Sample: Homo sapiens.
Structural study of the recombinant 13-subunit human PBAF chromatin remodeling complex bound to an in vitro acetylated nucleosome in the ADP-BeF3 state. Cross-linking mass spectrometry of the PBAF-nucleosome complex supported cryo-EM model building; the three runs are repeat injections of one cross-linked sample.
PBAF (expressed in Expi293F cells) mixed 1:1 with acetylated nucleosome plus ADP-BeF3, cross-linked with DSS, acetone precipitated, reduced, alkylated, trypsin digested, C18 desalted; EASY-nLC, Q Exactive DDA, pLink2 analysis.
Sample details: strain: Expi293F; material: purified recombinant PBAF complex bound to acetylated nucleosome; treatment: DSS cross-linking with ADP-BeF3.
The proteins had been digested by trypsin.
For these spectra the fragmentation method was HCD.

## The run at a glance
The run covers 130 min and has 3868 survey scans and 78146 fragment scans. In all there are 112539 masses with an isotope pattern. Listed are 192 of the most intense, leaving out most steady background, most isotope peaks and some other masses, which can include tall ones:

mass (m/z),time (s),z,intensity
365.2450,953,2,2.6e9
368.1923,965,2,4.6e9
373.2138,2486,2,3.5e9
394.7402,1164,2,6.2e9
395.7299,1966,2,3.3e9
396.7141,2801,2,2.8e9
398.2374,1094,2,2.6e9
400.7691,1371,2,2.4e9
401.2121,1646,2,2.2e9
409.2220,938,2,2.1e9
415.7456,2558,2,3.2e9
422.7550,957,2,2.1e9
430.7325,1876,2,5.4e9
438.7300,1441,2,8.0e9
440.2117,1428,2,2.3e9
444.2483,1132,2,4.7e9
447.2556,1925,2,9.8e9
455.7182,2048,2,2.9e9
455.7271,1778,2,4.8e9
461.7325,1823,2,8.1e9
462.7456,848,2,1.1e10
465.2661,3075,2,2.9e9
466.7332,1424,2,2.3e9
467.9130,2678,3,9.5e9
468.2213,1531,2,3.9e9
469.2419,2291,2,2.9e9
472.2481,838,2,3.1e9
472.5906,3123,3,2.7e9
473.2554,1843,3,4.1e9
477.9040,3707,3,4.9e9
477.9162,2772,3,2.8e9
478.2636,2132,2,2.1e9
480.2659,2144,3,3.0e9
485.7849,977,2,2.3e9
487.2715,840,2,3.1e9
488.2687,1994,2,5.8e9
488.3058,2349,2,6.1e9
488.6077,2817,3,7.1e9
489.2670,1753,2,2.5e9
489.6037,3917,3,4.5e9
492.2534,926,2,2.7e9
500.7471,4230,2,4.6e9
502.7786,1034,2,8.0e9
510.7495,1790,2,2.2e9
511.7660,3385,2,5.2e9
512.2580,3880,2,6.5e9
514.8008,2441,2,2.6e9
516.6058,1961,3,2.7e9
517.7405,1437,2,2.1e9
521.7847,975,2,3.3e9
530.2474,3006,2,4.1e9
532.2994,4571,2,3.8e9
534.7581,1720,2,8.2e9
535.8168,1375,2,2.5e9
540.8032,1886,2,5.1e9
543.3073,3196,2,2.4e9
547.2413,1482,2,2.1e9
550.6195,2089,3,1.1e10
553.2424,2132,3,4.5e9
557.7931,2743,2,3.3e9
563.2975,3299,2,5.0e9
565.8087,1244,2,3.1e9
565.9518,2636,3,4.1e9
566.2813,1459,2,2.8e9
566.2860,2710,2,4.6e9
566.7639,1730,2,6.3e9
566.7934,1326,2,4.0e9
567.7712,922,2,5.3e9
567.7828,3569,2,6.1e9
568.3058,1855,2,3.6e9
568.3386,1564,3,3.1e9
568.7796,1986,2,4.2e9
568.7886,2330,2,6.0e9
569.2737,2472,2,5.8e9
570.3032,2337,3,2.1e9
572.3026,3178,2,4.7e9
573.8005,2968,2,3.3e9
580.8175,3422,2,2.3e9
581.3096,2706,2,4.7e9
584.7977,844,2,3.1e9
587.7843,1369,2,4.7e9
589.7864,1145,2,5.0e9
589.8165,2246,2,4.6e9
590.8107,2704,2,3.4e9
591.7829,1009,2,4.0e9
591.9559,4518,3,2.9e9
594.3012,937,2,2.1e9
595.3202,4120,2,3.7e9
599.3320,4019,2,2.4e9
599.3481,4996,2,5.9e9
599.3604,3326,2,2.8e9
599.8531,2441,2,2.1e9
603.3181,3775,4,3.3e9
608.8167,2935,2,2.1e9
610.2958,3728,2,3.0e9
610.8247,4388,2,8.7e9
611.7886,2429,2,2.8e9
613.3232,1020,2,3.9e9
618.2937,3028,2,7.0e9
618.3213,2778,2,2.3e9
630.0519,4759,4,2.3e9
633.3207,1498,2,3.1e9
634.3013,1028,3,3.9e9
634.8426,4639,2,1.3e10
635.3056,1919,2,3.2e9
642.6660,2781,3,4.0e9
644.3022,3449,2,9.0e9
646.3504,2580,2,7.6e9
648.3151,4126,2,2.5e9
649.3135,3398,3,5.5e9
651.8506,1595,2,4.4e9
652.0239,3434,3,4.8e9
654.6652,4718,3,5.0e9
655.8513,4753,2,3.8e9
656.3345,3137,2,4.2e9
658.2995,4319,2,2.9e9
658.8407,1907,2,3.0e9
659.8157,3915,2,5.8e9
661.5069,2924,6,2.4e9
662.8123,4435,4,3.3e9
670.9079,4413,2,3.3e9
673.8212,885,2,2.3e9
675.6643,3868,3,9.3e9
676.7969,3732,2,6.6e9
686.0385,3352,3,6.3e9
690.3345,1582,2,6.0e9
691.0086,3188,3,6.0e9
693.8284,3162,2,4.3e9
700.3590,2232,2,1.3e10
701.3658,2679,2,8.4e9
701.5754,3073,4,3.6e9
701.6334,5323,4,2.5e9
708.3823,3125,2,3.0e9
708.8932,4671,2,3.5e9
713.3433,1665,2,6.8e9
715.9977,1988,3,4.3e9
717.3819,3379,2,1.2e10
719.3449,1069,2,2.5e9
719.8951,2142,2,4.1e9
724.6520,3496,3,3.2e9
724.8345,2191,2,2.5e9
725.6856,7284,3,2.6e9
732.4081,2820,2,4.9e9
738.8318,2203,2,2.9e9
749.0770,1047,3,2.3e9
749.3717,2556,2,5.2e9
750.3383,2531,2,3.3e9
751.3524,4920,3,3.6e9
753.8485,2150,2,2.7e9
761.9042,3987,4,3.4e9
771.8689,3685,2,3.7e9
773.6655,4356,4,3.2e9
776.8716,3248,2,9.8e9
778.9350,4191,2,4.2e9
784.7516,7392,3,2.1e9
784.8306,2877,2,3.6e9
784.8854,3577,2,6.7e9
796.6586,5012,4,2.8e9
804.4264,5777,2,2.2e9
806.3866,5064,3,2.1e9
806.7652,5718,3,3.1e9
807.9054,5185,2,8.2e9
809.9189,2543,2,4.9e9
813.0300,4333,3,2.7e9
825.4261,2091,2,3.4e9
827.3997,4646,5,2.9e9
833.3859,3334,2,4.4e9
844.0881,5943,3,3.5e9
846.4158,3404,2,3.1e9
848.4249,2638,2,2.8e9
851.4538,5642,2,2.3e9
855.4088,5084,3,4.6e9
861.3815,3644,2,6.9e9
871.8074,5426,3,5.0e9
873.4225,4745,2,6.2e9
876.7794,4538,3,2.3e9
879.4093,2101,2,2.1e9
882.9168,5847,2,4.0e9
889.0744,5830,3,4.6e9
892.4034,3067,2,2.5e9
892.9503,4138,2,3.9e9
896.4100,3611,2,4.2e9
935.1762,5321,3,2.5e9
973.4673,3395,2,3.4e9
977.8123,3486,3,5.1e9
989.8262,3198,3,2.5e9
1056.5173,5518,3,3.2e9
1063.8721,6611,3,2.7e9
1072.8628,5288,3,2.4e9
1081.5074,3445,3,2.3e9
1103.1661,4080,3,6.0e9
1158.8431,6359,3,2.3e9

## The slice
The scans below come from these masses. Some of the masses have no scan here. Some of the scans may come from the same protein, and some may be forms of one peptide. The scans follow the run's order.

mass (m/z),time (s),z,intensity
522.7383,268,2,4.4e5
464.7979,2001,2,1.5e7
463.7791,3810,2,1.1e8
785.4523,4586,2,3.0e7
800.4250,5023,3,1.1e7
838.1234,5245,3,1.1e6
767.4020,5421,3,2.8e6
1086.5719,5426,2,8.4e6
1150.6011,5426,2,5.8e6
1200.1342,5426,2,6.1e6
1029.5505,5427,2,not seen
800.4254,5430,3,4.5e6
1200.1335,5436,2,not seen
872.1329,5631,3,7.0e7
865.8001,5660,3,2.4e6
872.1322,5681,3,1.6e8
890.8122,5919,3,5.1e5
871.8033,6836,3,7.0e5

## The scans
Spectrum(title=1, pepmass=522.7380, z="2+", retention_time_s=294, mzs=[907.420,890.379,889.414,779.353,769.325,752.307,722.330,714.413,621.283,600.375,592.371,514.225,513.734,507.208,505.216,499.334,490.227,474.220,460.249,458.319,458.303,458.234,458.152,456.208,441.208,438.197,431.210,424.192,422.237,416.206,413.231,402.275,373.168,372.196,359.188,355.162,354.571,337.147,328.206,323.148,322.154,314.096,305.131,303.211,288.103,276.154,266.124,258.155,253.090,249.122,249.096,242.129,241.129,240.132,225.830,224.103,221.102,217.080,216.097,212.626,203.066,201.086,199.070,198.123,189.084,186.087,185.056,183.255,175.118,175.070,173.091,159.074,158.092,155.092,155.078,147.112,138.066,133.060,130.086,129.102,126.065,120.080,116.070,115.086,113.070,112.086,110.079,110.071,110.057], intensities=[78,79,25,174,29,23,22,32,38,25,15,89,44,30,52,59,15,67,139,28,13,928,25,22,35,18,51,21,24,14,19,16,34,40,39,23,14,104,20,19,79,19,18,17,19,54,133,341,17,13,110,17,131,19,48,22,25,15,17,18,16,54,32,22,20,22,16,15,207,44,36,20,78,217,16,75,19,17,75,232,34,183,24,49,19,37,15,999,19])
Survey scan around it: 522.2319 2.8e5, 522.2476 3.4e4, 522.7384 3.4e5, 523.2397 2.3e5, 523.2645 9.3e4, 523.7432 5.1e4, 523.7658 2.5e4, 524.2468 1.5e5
Identified fragments: 110.071: imm H; 129.102: y1-H2O; 120.080: imm F; 779.353: y7; 266.124: b2; 249.096: b2-NH3; 514.225: precursor-NH3^2+; 890.379: y8-NH3; 907.420: y8; 130.086: y1-NH3; 147.112: y1; 474.220: y4; 276.154: y2; 513.734: precursor-H2O^2+; 621.283: y5; 373.168: y3; 769.325: b7; 889.414: y8-H2O; 355.162: y3-H2O; 752.307: b7-NH3; 722.330: y6; 456.208: y4-H2O; 424.192: b4; 323.148: b3; 305.131: b3-H2O
Sequence: HQGTFTD(-h2o)EK (leaning) / HQGTFT(-h2o)DEK (doubtful) / HQGTFTDE(-h2o)K (doubtful)
The site of the modification is ambiguous.

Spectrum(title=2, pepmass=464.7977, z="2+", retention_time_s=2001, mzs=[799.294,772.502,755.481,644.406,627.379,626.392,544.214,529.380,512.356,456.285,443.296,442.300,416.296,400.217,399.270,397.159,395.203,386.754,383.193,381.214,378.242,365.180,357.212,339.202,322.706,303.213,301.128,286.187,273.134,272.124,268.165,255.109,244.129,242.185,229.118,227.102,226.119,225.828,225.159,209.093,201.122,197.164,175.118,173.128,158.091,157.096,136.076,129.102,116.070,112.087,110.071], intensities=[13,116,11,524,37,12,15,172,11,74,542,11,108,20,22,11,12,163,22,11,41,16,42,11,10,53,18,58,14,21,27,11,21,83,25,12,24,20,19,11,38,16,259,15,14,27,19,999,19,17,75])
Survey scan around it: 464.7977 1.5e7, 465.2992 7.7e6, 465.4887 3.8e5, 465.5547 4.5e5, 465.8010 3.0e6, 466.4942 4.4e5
Identified fragments: 129.102: a1; 644.406: y5; 175.118: y1; 529.380: y4; 386.754: y6^2+; 772.502: y6; 416.296: y3; 242.185: internal IK; 456.285: precursor-NH3^2+; 286.187: y2-NH3; 303.213: y2; 357.212: internal KDI; 378.242: y6-NH3^2+; 201.122: internal DI-CO; 627.379: y5-NH3; 268.165: b2-NH3; 157.096: b1; 229.118: internal DI; 383.193: b3-NH3; 399.270: y3-NH3; 244.129: internal KD; 400.217: b3; 112.087: imm R-NH3; 158.091: y1-NH3; 755.481: y6-NH3; 512.356: y4-NH3; 322.706: y5^2+
Sequence: (carb)-LKDIIKR (fairly confident)

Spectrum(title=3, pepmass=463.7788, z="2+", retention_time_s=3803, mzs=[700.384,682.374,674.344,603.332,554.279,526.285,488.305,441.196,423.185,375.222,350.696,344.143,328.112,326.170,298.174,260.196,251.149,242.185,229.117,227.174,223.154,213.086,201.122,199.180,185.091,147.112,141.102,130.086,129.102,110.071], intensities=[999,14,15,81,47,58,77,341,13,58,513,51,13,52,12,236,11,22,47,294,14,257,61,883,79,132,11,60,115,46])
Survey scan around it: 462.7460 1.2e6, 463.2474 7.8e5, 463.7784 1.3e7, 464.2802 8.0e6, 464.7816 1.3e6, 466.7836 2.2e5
Identified fragments: 700.384: y6; 199.180: a2; 350.696: y6^2+; 441.196: internal PDID; 227.174: b2; 213.086: internal PD; 260.196: y2; 147.112: y1; 129.102: y1-H2O; 603.332: y5; 185.091: internal PD-CO; 488.305: y4; 201.122: internal DI-CO; 130.086: y1-NH3; 375.222: y3; 326.170: internal IPD; 344.143: internal DID; 554.279: internal PDIDL; 229.117: internal DI; 242.185: y2-H2O; 682.374: y6-H2O
Sequence: LIPDIDLK (confident)

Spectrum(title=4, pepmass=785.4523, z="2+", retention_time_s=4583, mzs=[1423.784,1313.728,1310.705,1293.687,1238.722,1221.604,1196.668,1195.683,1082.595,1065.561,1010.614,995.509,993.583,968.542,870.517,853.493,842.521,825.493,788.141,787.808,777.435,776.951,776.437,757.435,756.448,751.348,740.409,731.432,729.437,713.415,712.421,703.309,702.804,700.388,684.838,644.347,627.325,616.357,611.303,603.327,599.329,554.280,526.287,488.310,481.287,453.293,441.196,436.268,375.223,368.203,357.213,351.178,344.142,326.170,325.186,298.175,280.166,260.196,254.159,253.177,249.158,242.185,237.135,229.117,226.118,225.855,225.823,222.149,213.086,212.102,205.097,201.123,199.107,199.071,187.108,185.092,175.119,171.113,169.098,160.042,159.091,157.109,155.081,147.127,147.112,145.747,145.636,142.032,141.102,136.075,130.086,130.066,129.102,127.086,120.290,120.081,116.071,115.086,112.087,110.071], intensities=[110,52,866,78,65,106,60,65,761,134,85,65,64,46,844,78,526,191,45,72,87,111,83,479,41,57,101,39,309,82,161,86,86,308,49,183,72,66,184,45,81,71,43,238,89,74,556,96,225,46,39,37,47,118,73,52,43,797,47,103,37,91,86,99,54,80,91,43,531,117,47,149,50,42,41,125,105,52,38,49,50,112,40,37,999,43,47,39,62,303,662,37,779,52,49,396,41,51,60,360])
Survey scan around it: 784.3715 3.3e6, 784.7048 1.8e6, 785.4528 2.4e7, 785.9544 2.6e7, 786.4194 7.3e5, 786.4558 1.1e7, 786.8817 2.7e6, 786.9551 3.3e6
Relative to scan 3, the neutral mass is about 643.35 Da heavier. Recurring here: scan 3's y1, y2, y3, y4, y5 and y6. Shifted by that mass: scan 3's b2 to 870.517 (b7 here).
Identified fragments: 147.112: y1; 1310.705: b11; 870.517: b7; 260.196: y2; 129.102: y1-H2O; 1082.595: b9; 130.086: y1-NH3; 441.196: internal PDID; 213.086: internal PD; 842.521: a7; 757.435: b6; 729.437: a6; 700.388: y6; 136.075: imm Y; 488.310: y4; 375.223: y3; 644.347: b5; 201.123: internal DI-CO; 1065.561: b9-NH3; 185.092: internal PD-CO; 326.170: internal IPD; 212.102: internal PN; 1423.784: b12; 740.409: b6-NH3; 229.117: internal DI; 242.185: y2-H2O; 481.287: b4; 237.135: b2-NH3; 776.437: precursor-H2O^2+; 853.493: b7-NH3; 1293.687: b11-NH3; 453.293: a4; 325.186: internal PNI; 627.325: b5-NH3; 554.280: internal PDIDL; 616.357: a5; 1195.683: b10; 112.087: imm R-NH3; 254.159: b2; 344.142: internal DID; 368.203: b3; 603.327: y5; 357.213: y3-H2O; 351.178: b3-NH3
Sequence: RPNIYLIPDIDLK (confident)

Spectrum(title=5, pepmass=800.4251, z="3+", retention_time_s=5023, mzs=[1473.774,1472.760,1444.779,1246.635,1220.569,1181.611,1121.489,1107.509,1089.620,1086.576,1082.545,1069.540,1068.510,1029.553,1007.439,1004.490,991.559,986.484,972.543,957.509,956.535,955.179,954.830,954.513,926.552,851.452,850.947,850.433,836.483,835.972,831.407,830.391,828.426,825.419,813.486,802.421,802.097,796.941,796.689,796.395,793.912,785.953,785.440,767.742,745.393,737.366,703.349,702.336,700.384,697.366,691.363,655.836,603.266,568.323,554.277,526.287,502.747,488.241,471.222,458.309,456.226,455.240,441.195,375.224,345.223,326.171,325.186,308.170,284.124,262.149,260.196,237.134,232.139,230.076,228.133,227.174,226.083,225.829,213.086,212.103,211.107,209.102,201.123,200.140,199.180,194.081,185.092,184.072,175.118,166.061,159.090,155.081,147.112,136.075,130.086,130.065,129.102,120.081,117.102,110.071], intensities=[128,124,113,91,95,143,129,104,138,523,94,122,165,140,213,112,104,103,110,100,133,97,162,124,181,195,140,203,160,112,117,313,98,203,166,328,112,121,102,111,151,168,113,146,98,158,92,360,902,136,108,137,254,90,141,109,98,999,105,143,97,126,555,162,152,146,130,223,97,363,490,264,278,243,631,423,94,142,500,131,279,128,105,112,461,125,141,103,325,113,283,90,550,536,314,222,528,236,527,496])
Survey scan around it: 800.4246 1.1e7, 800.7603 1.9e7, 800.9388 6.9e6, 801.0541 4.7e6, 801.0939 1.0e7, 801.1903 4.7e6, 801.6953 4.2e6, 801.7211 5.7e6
Against scan 4, the neutral mass is about 829.36 Da heavier. The peaks in common include that scan's y1, y2, y3 and y6.
Identified fragments: 700.384: y6; 228.133: b2; 441.195: internal PDID; 147.112: y1; 136.075: imm Y; 129.102: y1-H2O; 1086.576: y18^2+; 260.196: y2; 130.086: y1-NH3; 830.391: b7; 211.107: b2-NH3; 926.552: y8; 375.224: y3; 737.366: b12^2+; 793.912: b13^2+; 326.171: internal IPD; 554.277: internal PDIDL; 1029.553: y17^2+; 1089.620: y9; 655.836: b11^2+; 325.186: internal PNI; 785.440: y13^2+; 835.972: y14^2+; 200.140: a2; 972.543: y16^2+; 986.484: b8; 456.226: b4
Sequence: VQNNC(cam)LTRPNIYLIPDIDLK (confident)

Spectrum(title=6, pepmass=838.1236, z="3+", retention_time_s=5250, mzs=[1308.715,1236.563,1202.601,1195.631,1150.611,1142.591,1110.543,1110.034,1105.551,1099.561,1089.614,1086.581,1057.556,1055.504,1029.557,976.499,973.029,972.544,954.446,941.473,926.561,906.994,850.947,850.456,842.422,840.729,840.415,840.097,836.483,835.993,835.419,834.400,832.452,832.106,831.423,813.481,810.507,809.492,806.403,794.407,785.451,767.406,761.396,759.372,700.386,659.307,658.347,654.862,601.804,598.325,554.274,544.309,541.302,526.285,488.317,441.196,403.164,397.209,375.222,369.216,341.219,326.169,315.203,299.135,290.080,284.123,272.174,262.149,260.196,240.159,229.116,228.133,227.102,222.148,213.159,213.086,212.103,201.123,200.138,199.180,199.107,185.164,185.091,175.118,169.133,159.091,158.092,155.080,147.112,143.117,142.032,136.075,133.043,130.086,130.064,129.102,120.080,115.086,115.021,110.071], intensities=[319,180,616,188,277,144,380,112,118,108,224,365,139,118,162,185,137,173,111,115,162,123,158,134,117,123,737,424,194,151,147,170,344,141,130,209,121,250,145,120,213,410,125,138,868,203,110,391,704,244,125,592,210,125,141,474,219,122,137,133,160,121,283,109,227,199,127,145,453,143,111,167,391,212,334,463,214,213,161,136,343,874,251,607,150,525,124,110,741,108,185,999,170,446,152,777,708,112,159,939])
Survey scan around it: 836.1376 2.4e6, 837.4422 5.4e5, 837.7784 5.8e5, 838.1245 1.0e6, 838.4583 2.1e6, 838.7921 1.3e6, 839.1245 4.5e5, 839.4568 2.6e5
Against scan 5, the neutral mass is about 113.10 Da heavier. Shared peaks include scan 5's y3, y6, y8, y9, y13^2+, y16^2+, y17^2+ and y18^2+. Moved by the same mass, divided by the ion's charge: that scan's b8 to 1099.561 (b9 here), b13^2+ to 850.456 (b14^2+ here).
Identified fragments: 136.075: imm Y; 185.164: a2; 700.386: y6; 129.102: y1-H2O; 147.112: y1; 441.196: internal PDID; 260.196: y2; 130.086: y1-NH3; 767.406: y19^3+; 1086.581: y18^2+; 832.452: precursor-NH3^3+; 213.159: b2; 1150.611: y19^2+; 1089.614: y9; 785.451: y13^2+; 813.481: y7; 972.544: y16^2+; 133.043: imm C(cam); 926.561: y8; 1029.557: y17^2+; 341.219: b3; 835.993: y14^2+; 488.317: y4; 832.106: precursor-H2O^3+; 375.222: y3; 850.456: b14^2+; 906.994: b15^2+; 326.169: internal IPD; 842.422: b7; 1099.561: b9
Sequence: LVQNNC(cam)LTRPNIYLIPDIDLK (confident)

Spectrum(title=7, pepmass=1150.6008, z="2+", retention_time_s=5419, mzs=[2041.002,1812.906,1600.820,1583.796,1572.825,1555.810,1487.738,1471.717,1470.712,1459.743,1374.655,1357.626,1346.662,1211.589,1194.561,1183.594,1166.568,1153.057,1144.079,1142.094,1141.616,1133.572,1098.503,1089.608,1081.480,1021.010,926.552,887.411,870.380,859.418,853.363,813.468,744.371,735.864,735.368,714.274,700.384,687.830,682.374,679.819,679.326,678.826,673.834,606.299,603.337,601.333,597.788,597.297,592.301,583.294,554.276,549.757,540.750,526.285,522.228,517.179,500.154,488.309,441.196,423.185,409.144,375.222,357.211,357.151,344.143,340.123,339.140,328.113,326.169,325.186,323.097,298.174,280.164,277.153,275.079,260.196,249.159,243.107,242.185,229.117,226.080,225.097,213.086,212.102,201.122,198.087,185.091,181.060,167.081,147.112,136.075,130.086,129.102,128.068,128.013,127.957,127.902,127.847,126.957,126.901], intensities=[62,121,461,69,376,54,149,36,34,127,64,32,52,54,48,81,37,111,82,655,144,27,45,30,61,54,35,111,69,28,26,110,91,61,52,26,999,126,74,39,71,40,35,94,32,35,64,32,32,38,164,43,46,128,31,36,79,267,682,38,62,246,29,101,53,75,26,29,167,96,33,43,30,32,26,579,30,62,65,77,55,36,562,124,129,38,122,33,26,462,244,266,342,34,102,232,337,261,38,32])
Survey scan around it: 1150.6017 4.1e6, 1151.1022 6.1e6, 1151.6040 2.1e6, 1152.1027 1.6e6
Against scan 5, this peptide measures about 99.07 Da lighter. Recurring here: scan 5's y1, y2, y3, y6, y8 and y9. Shifted by that mass, divided by the ion's charge: that scan's b4 to 357.151 (b3 here), b8 to 887.411 (b7 here), b11^2+ to 606.299 (b10^2+ here), b12^2+ to 687.830 (b11^2+ here), b13^2+ to 744.371 (b12^2+ here).
Identified fragments: 700.384: y6; 441.196: internal PDID; 1142.094: precursor-NH3^2+; 260.196: y2; 213.086: internal PD; 147.112: y1; 1600.820: b13; 1572.825: a13; 129.102: y1-H2O; 488.309: y4; 130.086: y1-NH3; 375.222: y3; 136.075: imm Y; 326.169: internal IPD; 554.276: internal PDIDL; 1487.738: b12; 201.122: internal DI-CO; 1459.743: a12; 687.830: b11^2+; 212.102: internal PN; 185.091: internal PD-CO; 1812.906: b15; 887.411: b7; 813.468: y7; 357.151: b3; 325.186: internal PNI; 606.299: b10^2+; 744.371: b12^2+; 1183.594: a10; 500.154: b4-NH3; 229.117: internal DI; 340.123: b3-NH3; 682.374: y6-H2O; 870.380: b7-NH3; 1583.796: b13-NH3; 242.185: y2-H2O; 1374.655: b11; 597.788: b10-NH3^2+; 2041.002: b17; 243.107: b2; 735.864: b12-NH3^2+; 1081.480: b9-NH3; 226.080: b2-NH3; 1021.010: b17^2+; 1211.589: b10; 344.143: internal DID; 1346.662: a11; 735.368: b12-H2O^2+; 1194.561: b10-NH3; 540.750: b9-H2O^2+; 1098.503: b9; 549.757: b9^2+; 678.826: b11-H2O^2+; 517.179: b4; 1471.717: b12-NH3 13C; 225.097: b2-H2O; 601.333: internal PNIYL; 926.552: y8; 1470.712: b12-NH3; 603.337: y5; 277.153: internal IY; 1357.626: b11-NH3; 597.297: b10-H2O^2+; 1089.608: y9; 249.159: internal IY-CO; 357.211: y3-H2O; 859.418: a7; 339.140: b3-H2O; 275.079: internal NC(cam)
Sequence: QNNC(cam)LTRPNIYLIPDIDLK (confident)

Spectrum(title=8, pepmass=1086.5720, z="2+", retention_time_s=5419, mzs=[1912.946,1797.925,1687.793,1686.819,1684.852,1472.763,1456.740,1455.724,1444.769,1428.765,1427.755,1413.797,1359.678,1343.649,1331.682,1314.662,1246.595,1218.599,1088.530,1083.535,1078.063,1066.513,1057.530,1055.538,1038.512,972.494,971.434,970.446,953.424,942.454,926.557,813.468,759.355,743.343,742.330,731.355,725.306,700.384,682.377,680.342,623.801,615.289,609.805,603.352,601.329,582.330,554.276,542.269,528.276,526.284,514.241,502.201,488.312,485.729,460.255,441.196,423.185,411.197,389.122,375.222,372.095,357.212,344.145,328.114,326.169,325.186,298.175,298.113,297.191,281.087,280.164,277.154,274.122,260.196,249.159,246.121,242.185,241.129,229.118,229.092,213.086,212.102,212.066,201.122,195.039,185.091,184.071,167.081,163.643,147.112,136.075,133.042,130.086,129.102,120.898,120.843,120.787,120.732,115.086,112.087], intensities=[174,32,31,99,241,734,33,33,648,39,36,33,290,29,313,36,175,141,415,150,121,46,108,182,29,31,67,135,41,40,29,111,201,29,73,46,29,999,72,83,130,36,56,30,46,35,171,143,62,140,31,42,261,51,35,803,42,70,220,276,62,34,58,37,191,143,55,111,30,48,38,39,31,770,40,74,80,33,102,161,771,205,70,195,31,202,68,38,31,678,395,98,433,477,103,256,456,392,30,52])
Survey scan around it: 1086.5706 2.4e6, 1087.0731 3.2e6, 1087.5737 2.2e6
Relative to scan 7, the neutral mass is about 128.06 Da lighter. The two peak together, so the shorter may have broken off the longer in the ion source. Recurring here: that scan's y1, y2, y3, y6, y7 and y8. Moved by the same mass: scan 7's b3 to 229.092 (b2 here), b4 to 389.122 (b3 here), b7 to 759.355 (b6 here), b9 to 970.446 (b8 here), b10 to 1083.535 (b9 here).
Identified fragments: 700.384: y6; 441.196: internal PDID; 213.086: internal PD; 260.196: y2; 1472.763: b12; 147.112: y1; 1444.769: a12; 129.102: y1-H2O; 130.086: y1-NH3; 136.075: imm Y; 1331.682: a11; 1359.678: b11; 375.222: y3; 1684.852: b14; 389.122: b3; 212.102: internal PN; 185.091: internal PD-CO; 759.355: b6; 201.122: internal DI-CO; 326.169: internal IPD; 1055.538: a9; 1246.595: b10; 1912.946: b16; 554.276: internal PDIDL; 229.092: b2; 1083.535: b9; 325.186: internal PNI; 542.269: b9^2+; 1218.599: a10; 970.446: b8; 623.801: b10^2+; 1078.063: precursor-NH3^2+; 813.468: y7; 229.118: internal DI; 133.042: imm C(cam); 680.342: b11^2+; 242.185: y2-H2O; 742.330: b6-NH3; 682.377: y6-H2O; 212.066: b2-NH3; 372.095: b3-NH3; 344.145: internal DID; 112.087: imm R-NH3; 1066.513: b9-NH3; 601.329: internal PNIYL; 731.355: a6; 502.201: b4; 953.424: b8-NH3; 249.159: internal IY-CO; 942.454: a8; 277.154: internal IY; 615.289: b10-NH3^2+; 357.212: y3-H2O; 1456.740: b12-NH3 13C; 1413.797: y12; 1455.724: b12-NH3; 1797.925: b15; 274.122: internal C(cam)L; 926.557: y8
Sequence: NNC(cam)LTRPNIYLIPDIDLK (confident)

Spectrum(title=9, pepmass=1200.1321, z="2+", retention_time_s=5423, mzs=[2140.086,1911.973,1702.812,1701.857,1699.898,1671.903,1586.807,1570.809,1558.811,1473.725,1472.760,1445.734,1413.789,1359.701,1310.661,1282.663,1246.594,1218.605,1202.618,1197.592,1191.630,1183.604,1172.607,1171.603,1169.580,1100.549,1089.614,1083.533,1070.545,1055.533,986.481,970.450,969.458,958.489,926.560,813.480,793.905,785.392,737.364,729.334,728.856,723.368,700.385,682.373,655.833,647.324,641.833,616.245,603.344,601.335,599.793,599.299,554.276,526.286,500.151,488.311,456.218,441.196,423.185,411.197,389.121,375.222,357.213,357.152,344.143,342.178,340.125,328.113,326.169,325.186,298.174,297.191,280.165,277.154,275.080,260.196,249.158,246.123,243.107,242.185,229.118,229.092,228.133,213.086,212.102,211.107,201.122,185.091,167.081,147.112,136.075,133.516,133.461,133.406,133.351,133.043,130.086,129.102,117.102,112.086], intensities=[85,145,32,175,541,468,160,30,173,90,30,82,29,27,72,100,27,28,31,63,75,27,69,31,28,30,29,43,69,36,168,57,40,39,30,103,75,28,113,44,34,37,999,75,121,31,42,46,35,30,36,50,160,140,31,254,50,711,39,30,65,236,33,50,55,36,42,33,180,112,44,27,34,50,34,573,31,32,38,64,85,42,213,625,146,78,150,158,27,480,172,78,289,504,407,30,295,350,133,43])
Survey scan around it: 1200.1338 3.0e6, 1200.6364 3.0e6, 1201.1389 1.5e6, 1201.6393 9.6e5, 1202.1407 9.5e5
The same neutral mass as scan 5, at another charge, but 7 min later. The peaks in common include scan 5's b12^2+, b13^2+, y1, y2, y3, y6, y8 and y9.
Identified fragments: 700.385: y6; 441.196: internal PDID; 213.086: internal PD; 260.196: y2; 1699.898: b14; 147.112: y1; 1671.903: a14; 129.102: y1-H2O; 130.086: y1-NH3; 488.311: y4; 375.222: y3; 228.133: b2; 326.169: internal IPD; 1558.811: a13; 136.075: imm Y; 986.481: b8; 1586.807: b13; 185.091: internal PD-CO; 201.122: internal DI-CO; 212.102: internal PN; 1911.973: b16; 655.833: b11^2+; 737.364: b12^2+; 325.186: internal PNI; 813.480: y7; 1282.663: a11; 1473.725: b12; 2140.086: b18; 229.118: internal DI; 1445.734: a12; 211.107: b2-NH3; 1191.630: precursor-NH3^2+; 793.905: b13^2+; 682.373: y6-H2O; 1310.661: b11; 1070.545: b18^2+; 389.121: internal NNC(cam); 242.185: y2-H2O; 1197.592: b10; 344.143: internal DID; 599.299: b10^2+; 357.152: internal QNN; 277.154: internal IY; 456.218: b4; 616.245: b5; 729.334: b6; 112.086: imm R-NH3; 1083.533: b9; 229.092: internal NN; 969.458: b8-NH3; 958.489: a8; 243.107: internal QN; 1055.533: a9; 342.178: b3; 275.080: internal NC(cam); 728.856: b12-NH3^2+; 357.213: y3-H2O; 249.158: internal IY-CO; 647.324: b11-NH3^2+; 133.043: imm C(cam); 601.335: internal PNIYL; 926.560: y8; 1089.614: y9; 1413.789: y12; 785.392: b13-NH3^2+; 1169.580: a10
Sequence: VQNNC(cam)LTRPNIYLIPDIDLK (confident)

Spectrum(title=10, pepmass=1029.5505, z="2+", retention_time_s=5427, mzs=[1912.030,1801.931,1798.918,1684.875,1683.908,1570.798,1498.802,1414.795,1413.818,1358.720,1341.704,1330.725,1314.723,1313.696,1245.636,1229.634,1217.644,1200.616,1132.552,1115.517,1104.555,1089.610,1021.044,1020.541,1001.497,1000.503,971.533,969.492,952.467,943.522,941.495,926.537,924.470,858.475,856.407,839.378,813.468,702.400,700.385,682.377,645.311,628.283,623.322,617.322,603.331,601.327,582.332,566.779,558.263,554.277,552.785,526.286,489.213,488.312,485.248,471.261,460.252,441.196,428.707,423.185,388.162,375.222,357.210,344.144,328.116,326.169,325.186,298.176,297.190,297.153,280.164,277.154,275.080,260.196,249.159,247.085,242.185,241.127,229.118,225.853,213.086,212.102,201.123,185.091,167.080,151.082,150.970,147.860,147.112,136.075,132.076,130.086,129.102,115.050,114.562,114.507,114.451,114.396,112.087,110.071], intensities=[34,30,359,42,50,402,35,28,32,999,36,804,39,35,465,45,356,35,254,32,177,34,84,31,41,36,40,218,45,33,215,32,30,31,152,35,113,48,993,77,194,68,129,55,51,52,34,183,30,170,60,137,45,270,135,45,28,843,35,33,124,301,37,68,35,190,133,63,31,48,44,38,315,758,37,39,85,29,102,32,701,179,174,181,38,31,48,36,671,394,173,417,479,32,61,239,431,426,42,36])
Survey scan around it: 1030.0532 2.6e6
Against scan 8, this peptide measures about 114.04 Da lighter. Shared peaks include that scan's y1, y2, y3, y6 and y7. Moved by the same mass: scan 8's b3 to 275.080 (b2 here), b4 to 388.162 (b3 here), b6 to 645.311 (b5 here), b8 to 856.407 (b7 here), b9 to 969.492 (b8 here).
Identified fragments: 1358.720: b11; 700.385: y6; 441.196: internal PDID; 1330.725: a11; 260.196: y2; 213.086: internal PD; 147.112: y1; 129.102: y1-H2O; 1245.636: b10; 130.086: y1-NH3; 1570.798: b13; 136.075: imm Y; 1798.918: b15; 1217.644: a10; 275.080: b2; 375.222: y3; 1132.552: b9; 969.492: b8; 941.495: a8; 645.311: b5; 326.169: internal IPD; 566.779: b9^2+; 185.091: internal PD-CO; 212.102: internal PN; 1104.555: a9; 201.123: internal DI-CO; 554.277: internal PDIDL; 856.407: b7; 485.248: b8^2+; 325.186: internal PNI; 623.322: b10^2+; 388.162: b3; 813.468: y7; 229.118: internal DI; 242.185: y2-H2O; 1021.044: precursor-NH3^2+; 682.377: y6-H2O; 628.283: b5-NH3; 344.144: internal DID; 603.331: y5; 952.467: b8-NH3; 489.213: b4; 112.087: imm R-NH3; 247.085: a2; 277.154: internal IY; 249.159: internal IY-CO; 357.210: y3-H2O; 1341.704: b11-NH3; 839.378: b7-NH3; 1089.610: y9; 1115.517: b9-NH3; 1020.541: precursor-H2O^2+; 558.263: b9-NH3^2+
Sequence: NC(cam)LTRPNIYLIPDIDLK (confident)

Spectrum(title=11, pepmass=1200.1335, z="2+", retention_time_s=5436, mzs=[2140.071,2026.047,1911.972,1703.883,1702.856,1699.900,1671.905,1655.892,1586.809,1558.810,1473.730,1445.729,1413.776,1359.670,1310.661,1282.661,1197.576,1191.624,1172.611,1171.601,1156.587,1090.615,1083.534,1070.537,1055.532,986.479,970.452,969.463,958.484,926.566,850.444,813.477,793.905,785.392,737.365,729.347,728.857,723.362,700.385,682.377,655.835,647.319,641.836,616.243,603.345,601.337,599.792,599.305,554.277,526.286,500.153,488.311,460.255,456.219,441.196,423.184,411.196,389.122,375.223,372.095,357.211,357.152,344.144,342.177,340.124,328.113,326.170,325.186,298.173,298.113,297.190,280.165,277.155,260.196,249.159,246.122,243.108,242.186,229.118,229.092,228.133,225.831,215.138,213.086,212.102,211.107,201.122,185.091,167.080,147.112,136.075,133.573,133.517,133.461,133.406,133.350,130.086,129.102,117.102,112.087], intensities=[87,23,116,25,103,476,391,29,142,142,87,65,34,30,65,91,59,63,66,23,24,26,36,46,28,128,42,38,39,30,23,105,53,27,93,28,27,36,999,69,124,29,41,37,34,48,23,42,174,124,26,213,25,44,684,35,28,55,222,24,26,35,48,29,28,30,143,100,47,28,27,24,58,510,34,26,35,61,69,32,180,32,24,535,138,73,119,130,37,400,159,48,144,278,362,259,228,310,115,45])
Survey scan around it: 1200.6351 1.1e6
Same neutral mass as scan 5, at another charge, but 7 min later. Shared peaks include scan 5's b11^2+, b12^2+, b13^2+, y1, y2, y3, y6 and y8.
Identified fragments: 700.385: y6; 441.196: internal PDID; 213.086: internal PD; 260.196: y2; 1699.900: b14; 147.112: y1; 1671.905: a14; 129.102: y1-H2O; 130.086: y1-NH3; 375.223: y3; 488.311: y4; 228.133: b2; 554.277: internal PDIDL; 136.075: imm Y; 326.170: internal IPD; 1558.810: a13; 1586.809: b13; 212.102: internal PN; 185.091: internal PD-CO; 986.479: b8; 655.835: b11^2+; 201.122: internal DI-CO; 1911.972: b16; 813.477: y7; 325.186: internal PNI; 737.365: b12^2+; 1282.661: a11; 2140.071: b18; 1473.730: b12; 211.107: b2-NH3; 229.118: internal DI; 682.377: y6-H2O; 1445.729: a12; 1310.661: b11; 1191.624: precursor-NH3^2+; 242.186: y2-H2O; 1197.576: b10; 277.155: internal IY; 389.122: internal NNC(cam); 793.905: b13^2+; 601.337: internal PNIYL; 344.144: internal DID; 1070.537: b18^2+; 112.087: imm R-NH3; 456.219: b4; 958.484: a8; 969.463: b8-NH3; 616.243: b5; 1083.534: b9; 243.108: internal QN; 357.152: internal QNN; 249.159: internal IY-CO; 1413.776: y12; 229.092: internal NN; 926.566: y8; 342.177: b3; 647.319: b11-NH3^2+; 1055.532: a9; 728.857: b12-NH3^2+; 785.392: b13-NH3^2+; 357.211: y3-H2O; 215.138: internal LT; 850.444: b14^2+
Sequence: VQNNC(cam)LTRPNIYLIPDIDLK (confident)

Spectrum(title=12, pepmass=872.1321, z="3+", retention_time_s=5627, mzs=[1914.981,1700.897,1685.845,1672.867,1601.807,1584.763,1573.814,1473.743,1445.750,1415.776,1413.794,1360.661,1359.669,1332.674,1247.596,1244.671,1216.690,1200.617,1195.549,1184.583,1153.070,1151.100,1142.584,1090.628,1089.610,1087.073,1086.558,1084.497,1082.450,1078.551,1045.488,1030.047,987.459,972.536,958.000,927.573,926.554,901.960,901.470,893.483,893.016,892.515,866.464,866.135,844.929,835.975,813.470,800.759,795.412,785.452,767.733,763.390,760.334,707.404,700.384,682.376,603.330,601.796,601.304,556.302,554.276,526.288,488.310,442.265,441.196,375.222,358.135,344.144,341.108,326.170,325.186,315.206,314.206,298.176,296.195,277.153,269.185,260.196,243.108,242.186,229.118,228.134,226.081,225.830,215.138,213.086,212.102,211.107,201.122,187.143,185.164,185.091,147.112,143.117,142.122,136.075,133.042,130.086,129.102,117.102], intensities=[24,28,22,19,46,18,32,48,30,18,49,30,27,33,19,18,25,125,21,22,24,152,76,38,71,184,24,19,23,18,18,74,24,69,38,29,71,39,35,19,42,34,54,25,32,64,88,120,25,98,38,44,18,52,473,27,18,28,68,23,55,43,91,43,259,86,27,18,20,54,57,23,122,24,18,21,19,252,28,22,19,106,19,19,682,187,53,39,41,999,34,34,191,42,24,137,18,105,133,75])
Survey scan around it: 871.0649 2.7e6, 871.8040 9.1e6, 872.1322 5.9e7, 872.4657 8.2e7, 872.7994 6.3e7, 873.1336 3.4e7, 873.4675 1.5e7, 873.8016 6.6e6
Compared with scan 6, the neutral mass is about 102.03 Da heavier. The peaks in common include that scan's y4, y6, y7, y8, y9, y13^2+, y14^2+ and y16^2+. Moved by the same mass, divided by the ion's charge: that scan's b14^2+ to 901.470 (b15^2+ here), b15^2+ to 958.000 (b16^2+ here).
Identified fragments: 187.143: a2; 215.138: b2; 700.384: y6; 441.196: internal PDID; 260.196: y2; 147.112: y1; 213.086: internal PD; 1087.073: y18^2+; 1151.100: y19^2+; 136.075: imm Y; 129.102: y1-H2O; 1200.617: y20^2+; 314.206: b3; 800.759: y20^3+; 228.134: internal VQ; 130.086: y1-NH3; 785.452: y13^2+; 488.310: y4; 813.470: y7; 375.222: y3; 1142.584: y19-NH3^2+; 1030.047: y17^2+; 926.554: y8; 1089.610: y9; 972.536: y16^2+; 601.304: b10^2+; 835.975: y14^2+; 325.186: internal PNI; 554.276: internal PDIDL; 326.170: internal IPD; 866.464: precursor-NH3^3+; 212.102: internal PN; 707.404: y12^2+; 1413.794: y12; 763.390: b13^2+; 442.265: b4; 893.016: y15^2+ 13C; 201.122: internal DI-CO; 958.000: b16^2+; 767.733: y19^3+; 901.470: b15^2+; 892.515: y15^2+; 185.091: internal PD-CO; 844.929: b14^2+; 243.108: internal QN; 358.135: internal QNN(deam); 682.376: y6-H2O; 866.135: precursor-H2O^3+; 1914.981: b16; 556.302: b5; 1184.583: b10-NH3; 242.186: y2-H2O; 277.153: internal IY; 229.118: internal DI; 133.042: imm C(cam); 603.330: y5; 296.195: b3-H2O; 344.144: internal DID; 1045.488: b9; 1078.551: y18-NH3^2+
Sequence: TLVQNN(deam)C(cam)LTRPNIYLIPDIDLK (confident)

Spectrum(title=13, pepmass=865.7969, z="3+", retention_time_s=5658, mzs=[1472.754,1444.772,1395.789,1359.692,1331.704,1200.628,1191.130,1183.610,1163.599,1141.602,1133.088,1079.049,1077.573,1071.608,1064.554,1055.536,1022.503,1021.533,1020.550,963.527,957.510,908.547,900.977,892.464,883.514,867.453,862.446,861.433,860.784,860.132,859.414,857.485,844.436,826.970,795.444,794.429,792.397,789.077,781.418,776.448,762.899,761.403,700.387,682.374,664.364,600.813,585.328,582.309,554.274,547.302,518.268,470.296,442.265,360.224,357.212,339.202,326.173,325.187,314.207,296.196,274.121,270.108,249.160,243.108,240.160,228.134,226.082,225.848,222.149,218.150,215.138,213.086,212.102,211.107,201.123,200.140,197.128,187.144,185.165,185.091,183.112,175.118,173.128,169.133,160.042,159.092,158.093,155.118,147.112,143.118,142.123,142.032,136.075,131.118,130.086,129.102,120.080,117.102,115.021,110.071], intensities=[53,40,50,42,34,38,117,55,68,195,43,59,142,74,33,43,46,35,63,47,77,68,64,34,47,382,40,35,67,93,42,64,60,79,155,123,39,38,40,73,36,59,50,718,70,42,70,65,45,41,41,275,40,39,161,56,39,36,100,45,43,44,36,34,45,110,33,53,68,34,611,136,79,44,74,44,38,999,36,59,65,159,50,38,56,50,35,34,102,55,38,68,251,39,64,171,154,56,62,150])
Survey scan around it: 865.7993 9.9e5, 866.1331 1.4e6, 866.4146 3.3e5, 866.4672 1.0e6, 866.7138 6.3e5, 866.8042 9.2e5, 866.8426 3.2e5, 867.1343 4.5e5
Against scan 12, this peptide measures about 19.01 Da lighter. The peaks in common include that scan's b2, b3, b4 and y1. Shifted by that mass, divided by the ion's charge: scan 12's y17^2+ to 1020.550, y18^2+ to 1077.573, y19^2+ to 1141.602, y19^3+ to 761.403, y20^2+ to 1191.130.
Identified fragments: 187.144: a2; 682.374: y6; 215.138: b2; 470.296: y4; 136.075: imm Y; 1141.602: y19^2+; 129.102: y1-H2O; 357.212: y3; 1077.573: y18^2+; 213.086: internal PD; 794.429: y20^3+; 1191.130: y20^2+; 228.134: internal VQ; 147.112: y1; 314.207: b3; 860.132: precursor-NH3^3+; 212.102: internal PN; 826.970: y14^2+; 957.510: b16^2+; 1071.608: y9; 776.448: y13^2+; 664.364: y6-H2O; 585.328: y5; 908.547: y8; 183.112: internal ID(-h2o)-CO; 900.977: b15^2+; 130.086: y1-NH3; 1020.550: y17^2+; 844.436: b14^2+; 761.403: y19^3+; 185.091: internal PD-CO; 339.202: y3-H2O; 1395.789: y12; 883.514: y15^2+; 963.527: y16^2+; 296.196: b3-H2O; 200.140: internal VQ-CO; 211.107: internal ID(-h2o); 274.121: internal C(cam)L; 1133.088: y19-NH3^2+; 600.813: b10^2+; 442.265: b4; 326.173: internal IPD; 197.128: b2-H2O; 1200.628: b10; 325.187: internal PNI; 762.899: b13^2+; 892.464: b15-NH3^2+; 243.108: internal QN
Sequence: TLVQNNC(cam)LTRPNIYLIPDID(-h2o)LK (fairly confident)

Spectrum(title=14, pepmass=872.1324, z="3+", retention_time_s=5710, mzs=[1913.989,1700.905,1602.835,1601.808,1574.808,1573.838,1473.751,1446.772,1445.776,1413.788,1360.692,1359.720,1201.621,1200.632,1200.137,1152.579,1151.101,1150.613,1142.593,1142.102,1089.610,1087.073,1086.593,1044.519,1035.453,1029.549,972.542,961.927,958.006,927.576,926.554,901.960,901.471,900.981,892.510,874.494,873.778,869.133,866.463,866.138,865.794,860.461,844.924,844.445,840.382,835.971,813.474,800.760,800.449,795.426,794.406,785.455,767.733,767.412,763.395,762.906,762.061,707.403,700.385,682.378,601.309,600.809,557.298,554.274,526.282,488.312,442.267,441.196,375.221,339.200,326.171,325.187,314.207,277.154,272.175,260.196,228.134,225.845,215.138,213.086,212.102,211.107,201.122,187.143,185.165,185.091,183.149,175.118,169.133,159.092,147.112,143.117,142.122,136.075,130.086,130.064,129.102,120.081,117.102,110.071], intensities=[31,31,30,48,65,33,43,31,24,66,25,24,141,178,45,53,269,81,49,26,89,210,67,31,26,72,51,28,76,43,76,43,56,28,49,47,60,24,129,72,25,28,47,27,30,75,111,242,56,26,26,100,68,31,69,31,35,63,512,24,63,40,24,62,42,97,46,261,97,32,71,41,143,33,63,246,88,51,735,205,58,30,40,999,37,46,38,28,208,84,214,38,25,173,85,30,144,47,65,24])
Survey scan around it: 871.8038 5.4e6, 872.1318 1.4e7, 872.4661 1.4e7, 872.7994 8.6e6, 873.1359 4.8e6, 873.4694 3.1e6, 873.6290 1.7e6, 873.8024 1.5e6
The same precursor as scan 12. A modification may sit on another residue here, which would move the fragments between the two sites. Recurring here: that scan's y14^2+, y15^2+, y16^2+, y18^2+, y19^2+, y19^3+, y20^2+ and y20^3+.
Identified fragments: 187.143: a2; 215.138: b2; 700.385: y6; 1151.101: y19^2+; 441.196: internal PDID; 260.196: y2; 800.760: y20^3+; 147.112: y1; 1087.073: y18^2+; 213.086: internal PD; 1200.632: y20^2+; 136.075: imm Y; 129.102: y1-H2O; 314.207: b3; 1201.621: b10; 866.463: precursor-NH3^3+; 813.474: y7; 785.455: y13^2+; 375.221: y3; 488.312: y4; 1089.610: y9; 228.134: internal VQ; 130.086: y1-NH3; 958.006: b16^2+; 926.554: y8; 835.971: y14^2+; 866.138: precursor-H2O^3+; 1029.549: y17^2+; 326.171: internal IPD; 763.395: b13^2+; 767.733: y19^3+; 1413.788: y12; 601.309: b10^2+; 707.403: y12^2+; 212.102: internal PN; 901.471: b15^2+; 972.542: y16^2+; 1142.593: y19-NH3^2+; 892.510: y15^2+; 844.924: b14^2+; 185.091: internal PD-CO; 442.267: b4; 325.187: internal PNI; 277.154: internal IY; 1142.102: y19-H2O^2+; 682.378: y6-H2O; 557.298: b5
Sequence: TLVQN(deam)NC(cam)LTRPNIYLIPDIDLK (fairly confident)

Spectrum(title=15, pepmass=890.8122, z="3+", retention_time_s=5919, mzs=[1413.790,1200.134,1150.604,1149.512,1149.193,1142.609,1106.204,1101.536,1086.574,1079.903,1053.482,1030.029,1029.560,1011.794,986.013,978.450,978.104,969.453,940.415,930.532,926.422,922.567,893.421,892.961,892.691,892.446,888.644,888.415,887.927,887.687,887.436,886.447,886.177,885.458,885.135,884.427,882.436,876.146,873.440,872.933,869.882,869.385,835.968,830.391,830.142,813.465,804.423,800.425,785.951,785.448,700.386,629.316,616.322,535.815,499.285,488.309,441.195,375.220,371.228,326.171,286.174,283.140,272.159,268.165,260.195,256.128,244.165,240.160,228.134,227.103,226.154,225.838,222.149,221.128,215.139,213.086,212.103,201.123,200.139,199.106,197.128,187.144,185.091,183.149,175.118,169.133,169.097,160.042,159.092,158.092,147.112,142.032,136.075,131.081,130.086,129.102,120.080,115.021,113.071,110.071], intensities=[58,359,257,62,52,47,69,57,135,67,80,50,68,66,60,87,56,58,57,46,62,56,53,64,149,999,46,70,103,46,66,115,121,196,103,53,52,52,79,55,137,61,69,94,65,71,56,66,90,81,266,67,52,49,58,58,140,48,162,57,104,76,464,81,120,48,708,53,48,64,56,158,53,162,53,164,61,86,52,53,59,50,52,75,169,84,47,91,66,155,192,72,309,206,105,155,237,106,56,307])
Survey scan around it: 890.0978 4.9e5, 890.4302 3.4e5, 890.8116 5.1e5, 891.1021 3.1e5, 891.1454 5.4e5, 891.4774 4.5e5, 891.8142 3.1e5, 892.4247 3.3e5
Against scan 14, the neutral mass is about 56.04 Da heavier. Shared peaks include scan 14's y3, y4, y6, y7, y12, y13^2+, y14^2+ and y17^2+. Shifted by that mass, divided by the ion's charge: that scan's b10^2+ to 629.316, b14^2+ to 872.933, b16^2+ to 986.013.
Identified fragments: 244.165: a2; 272.159: b2; 1200.134: y20^2+; 136.075: imm Y; 700.386: y6; 1150.604: y19^2+; 131.081: a1; 147.112: y1; 371.228: b3; 129.102: y1-H2O; 441.195: internal PDID; 1086.574: y18^2+; 260.195: y2; 130.086: y1-NH3; 885.135: precursor-NH3^3+; 785.951: y13^2+ 13C; 785.448: y13^2+; 873.440: b14^2+ 13C; 813.465: y7; 835.968: y14^2+; 1029.560: y17^2+; 629.316: b10^2+; 800.425: y20^3+; 869.385: b7-H2O; 986.013: b16^2+; 488.309: y4; 1413.790: y12; 499.285: b4; 326.171: internal IPD; 1101.536: b9; 872.933: b14^2+; 375.220: y3
Sequence: (cam)-TLVQNNC(cam)LTRPNIYLIPDIDLK (leaning)

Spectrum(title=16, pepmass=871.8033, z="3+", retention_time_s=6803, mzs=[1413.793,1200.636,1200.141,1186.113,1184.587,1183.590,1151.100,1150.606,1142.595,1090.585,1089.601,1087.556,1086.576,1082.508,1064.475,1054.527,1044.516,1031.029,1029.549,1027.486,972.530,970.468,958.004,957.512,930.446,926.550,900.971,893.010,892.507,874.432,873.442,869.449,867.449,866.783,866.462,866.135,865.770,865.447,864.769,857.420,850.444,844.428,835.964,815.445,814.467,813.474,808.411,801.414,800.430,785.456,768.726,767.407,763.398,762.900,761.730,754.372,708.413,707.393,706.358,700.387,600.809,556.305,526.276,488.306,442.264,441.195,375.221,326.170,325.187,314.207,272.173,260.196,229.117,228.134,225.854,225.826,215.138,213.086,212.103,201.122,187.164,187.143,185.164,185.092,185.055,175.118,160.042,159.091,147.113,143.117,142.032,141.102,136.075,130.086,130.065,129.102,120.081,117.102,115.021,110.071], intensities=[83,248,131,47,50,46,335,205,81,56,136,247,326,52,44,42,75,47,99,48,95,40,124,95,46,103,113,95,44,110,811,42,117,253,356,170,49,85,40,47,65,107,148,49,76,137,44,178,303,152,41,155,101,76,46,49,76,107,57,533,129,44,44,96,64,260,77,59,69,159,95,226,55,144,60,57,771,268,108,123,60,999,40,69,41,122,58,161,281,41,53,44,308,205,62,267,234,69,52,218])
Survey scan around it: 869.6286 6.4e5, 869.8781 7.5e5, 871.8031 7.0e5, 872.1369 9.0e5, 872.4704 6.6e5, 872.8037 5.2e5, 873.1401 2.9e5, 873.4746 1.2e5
Against scan 12, this peptide measures about 0.99 Da lighter. Recurring here: scan 12's y8, y9, y12, y12^2+, y13^2+, y14^2+, y15^2+ and y16^2+. Moved by the same mass, divided by the ion's charge: scan 12's b9 to 1044.516, b10^2+ to 600.809, b13^2+ to 762.900, b14^2+ to 844.428, b15^2+ to 900.971.
Identified fragments: 187.143: a2; 215.138: b2; 700.387: y6; 866.462: precursor-NH3^3+ 13C; 1151.100: y19^2+ 13C; 1086.576: y18^2+; 136.075: imm Y; 800.430: y20^3+; 147.113: y1; 213.086: internal PD; 129.102: y1-H2O; 441.195: internal PDID; 1200.636: y20^2+ 13C; 260.196: y2; 130.086: y1-NH3; 1150.606: y19^2+; 866.135: precursor-NH3^3+; 314.207: b3; 767.407: y19^3+; 785.456: y13^2+; 835.964: y14^2+; 228.134: internal VQ; 813.474: y7; 1089.601: y9; 1200.141: y20^2+; 600.809: b10^2+; 201.122: internal DI-CO; 900.971: b15^2+; 212.103: internal PN; 707.393: y12^2+; 844.428: b14^2+; 926.550: y8; 763.398: b13^2+ 13C; 1029.549: y17^2+; 488.306: y4; 972.530: y16^2+; 957.512: b16^2+; 1413.793: y12; 375.221: y3; 762.900: b13^2+; 1044.516: b9; 185.092: internal PD-CO; 325.187: internal PNI; 442.264: b4; 326.170: internal IPD; 706.358: b12^2+; 229.117: internal DI; 1184.587: b10-NH3 13C; 1027.486: b9-NH3; 1183.590: b10-NH3; 556.305: b5; 892.507: y15^2+
Sequence: TLVQNNC(cam)LTRPNIYLIPDIDLK (confident)

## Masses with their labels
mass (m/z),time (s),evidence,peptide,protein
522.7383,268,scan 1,HQGTFTD(-h2o)EK (site uncertain),SMARCC1
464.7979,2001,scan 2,(carb)-LKDIIKR,SMARCC1 (or a close relative)
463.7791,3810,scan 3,LIPDIDLK,SMARCC1
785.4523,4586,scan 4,RPNIYLIPDIDLK,SMARCC1
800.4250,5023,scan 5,VQNNC(cam)LTRPNIYLIPDIDLK,SMARCC1
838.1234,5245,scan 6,LVQNNC(cam)LTRPNIYLIPDIDLK,SMARCC1
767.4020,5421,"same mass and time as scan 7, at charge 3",QNNC(cam)LTRPNIYLIPDIDLK,SMARCC1
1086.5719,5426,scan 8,NNC(cam)LTRPNIYLIPDIDLK,SMARCC1
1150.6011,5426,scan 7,QNNC(cam)LTRPNIYLIPDIDLK,SMARCC1
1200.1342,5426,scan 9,VQNNC(cam)LTRPNIYLIPDIDLK,SMARCC1
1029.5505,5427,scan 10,NC(cam)LTRPNIYLIPDIDLK,SMARCC1
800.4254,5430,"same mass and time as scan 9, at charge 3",VQNNC(cam)LTRPNIYLIPDIDLK,SMARCC1
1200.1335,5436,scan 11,VQNNC(cam)LTRPNIYLIPDIDLK,SMARCC1
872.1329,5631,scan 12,TLVQNN(deam)C(cam)LTRPNIYLIPDIDLK,SMARCC1
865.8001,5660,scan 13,TLVQNNC(cam)LTRPNIYLIPDID(-h2o)LK,SMARCC1
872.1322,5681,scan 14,TLVQN(deam)NC(cam)LTRPNIYLIPDIDLK,SMARCC1
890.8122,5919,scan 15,(cam)-TLVQNNC(cam)LTRPNIYLIPDIDLK (uncertain),"SMARCC1, if the peptide is right"
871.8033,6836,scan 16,TLVQNNC(cam)LTRPNIYLIPDIDLK,SMARCC1

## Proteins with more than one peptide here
- Scans 1, 2, 3, 4, 5, 6, 7, 8, 9, 10, 11, 12, 13, 14 and 16: 10 peptides of SWI/SNF complex subunit SMARCC1 (SMARCC1, Q92922). These scans cover residues 158-179 and 184-199 of its 1105 residues. 1 of the peptides could also come from a close relative. Scan 15 may belong here too.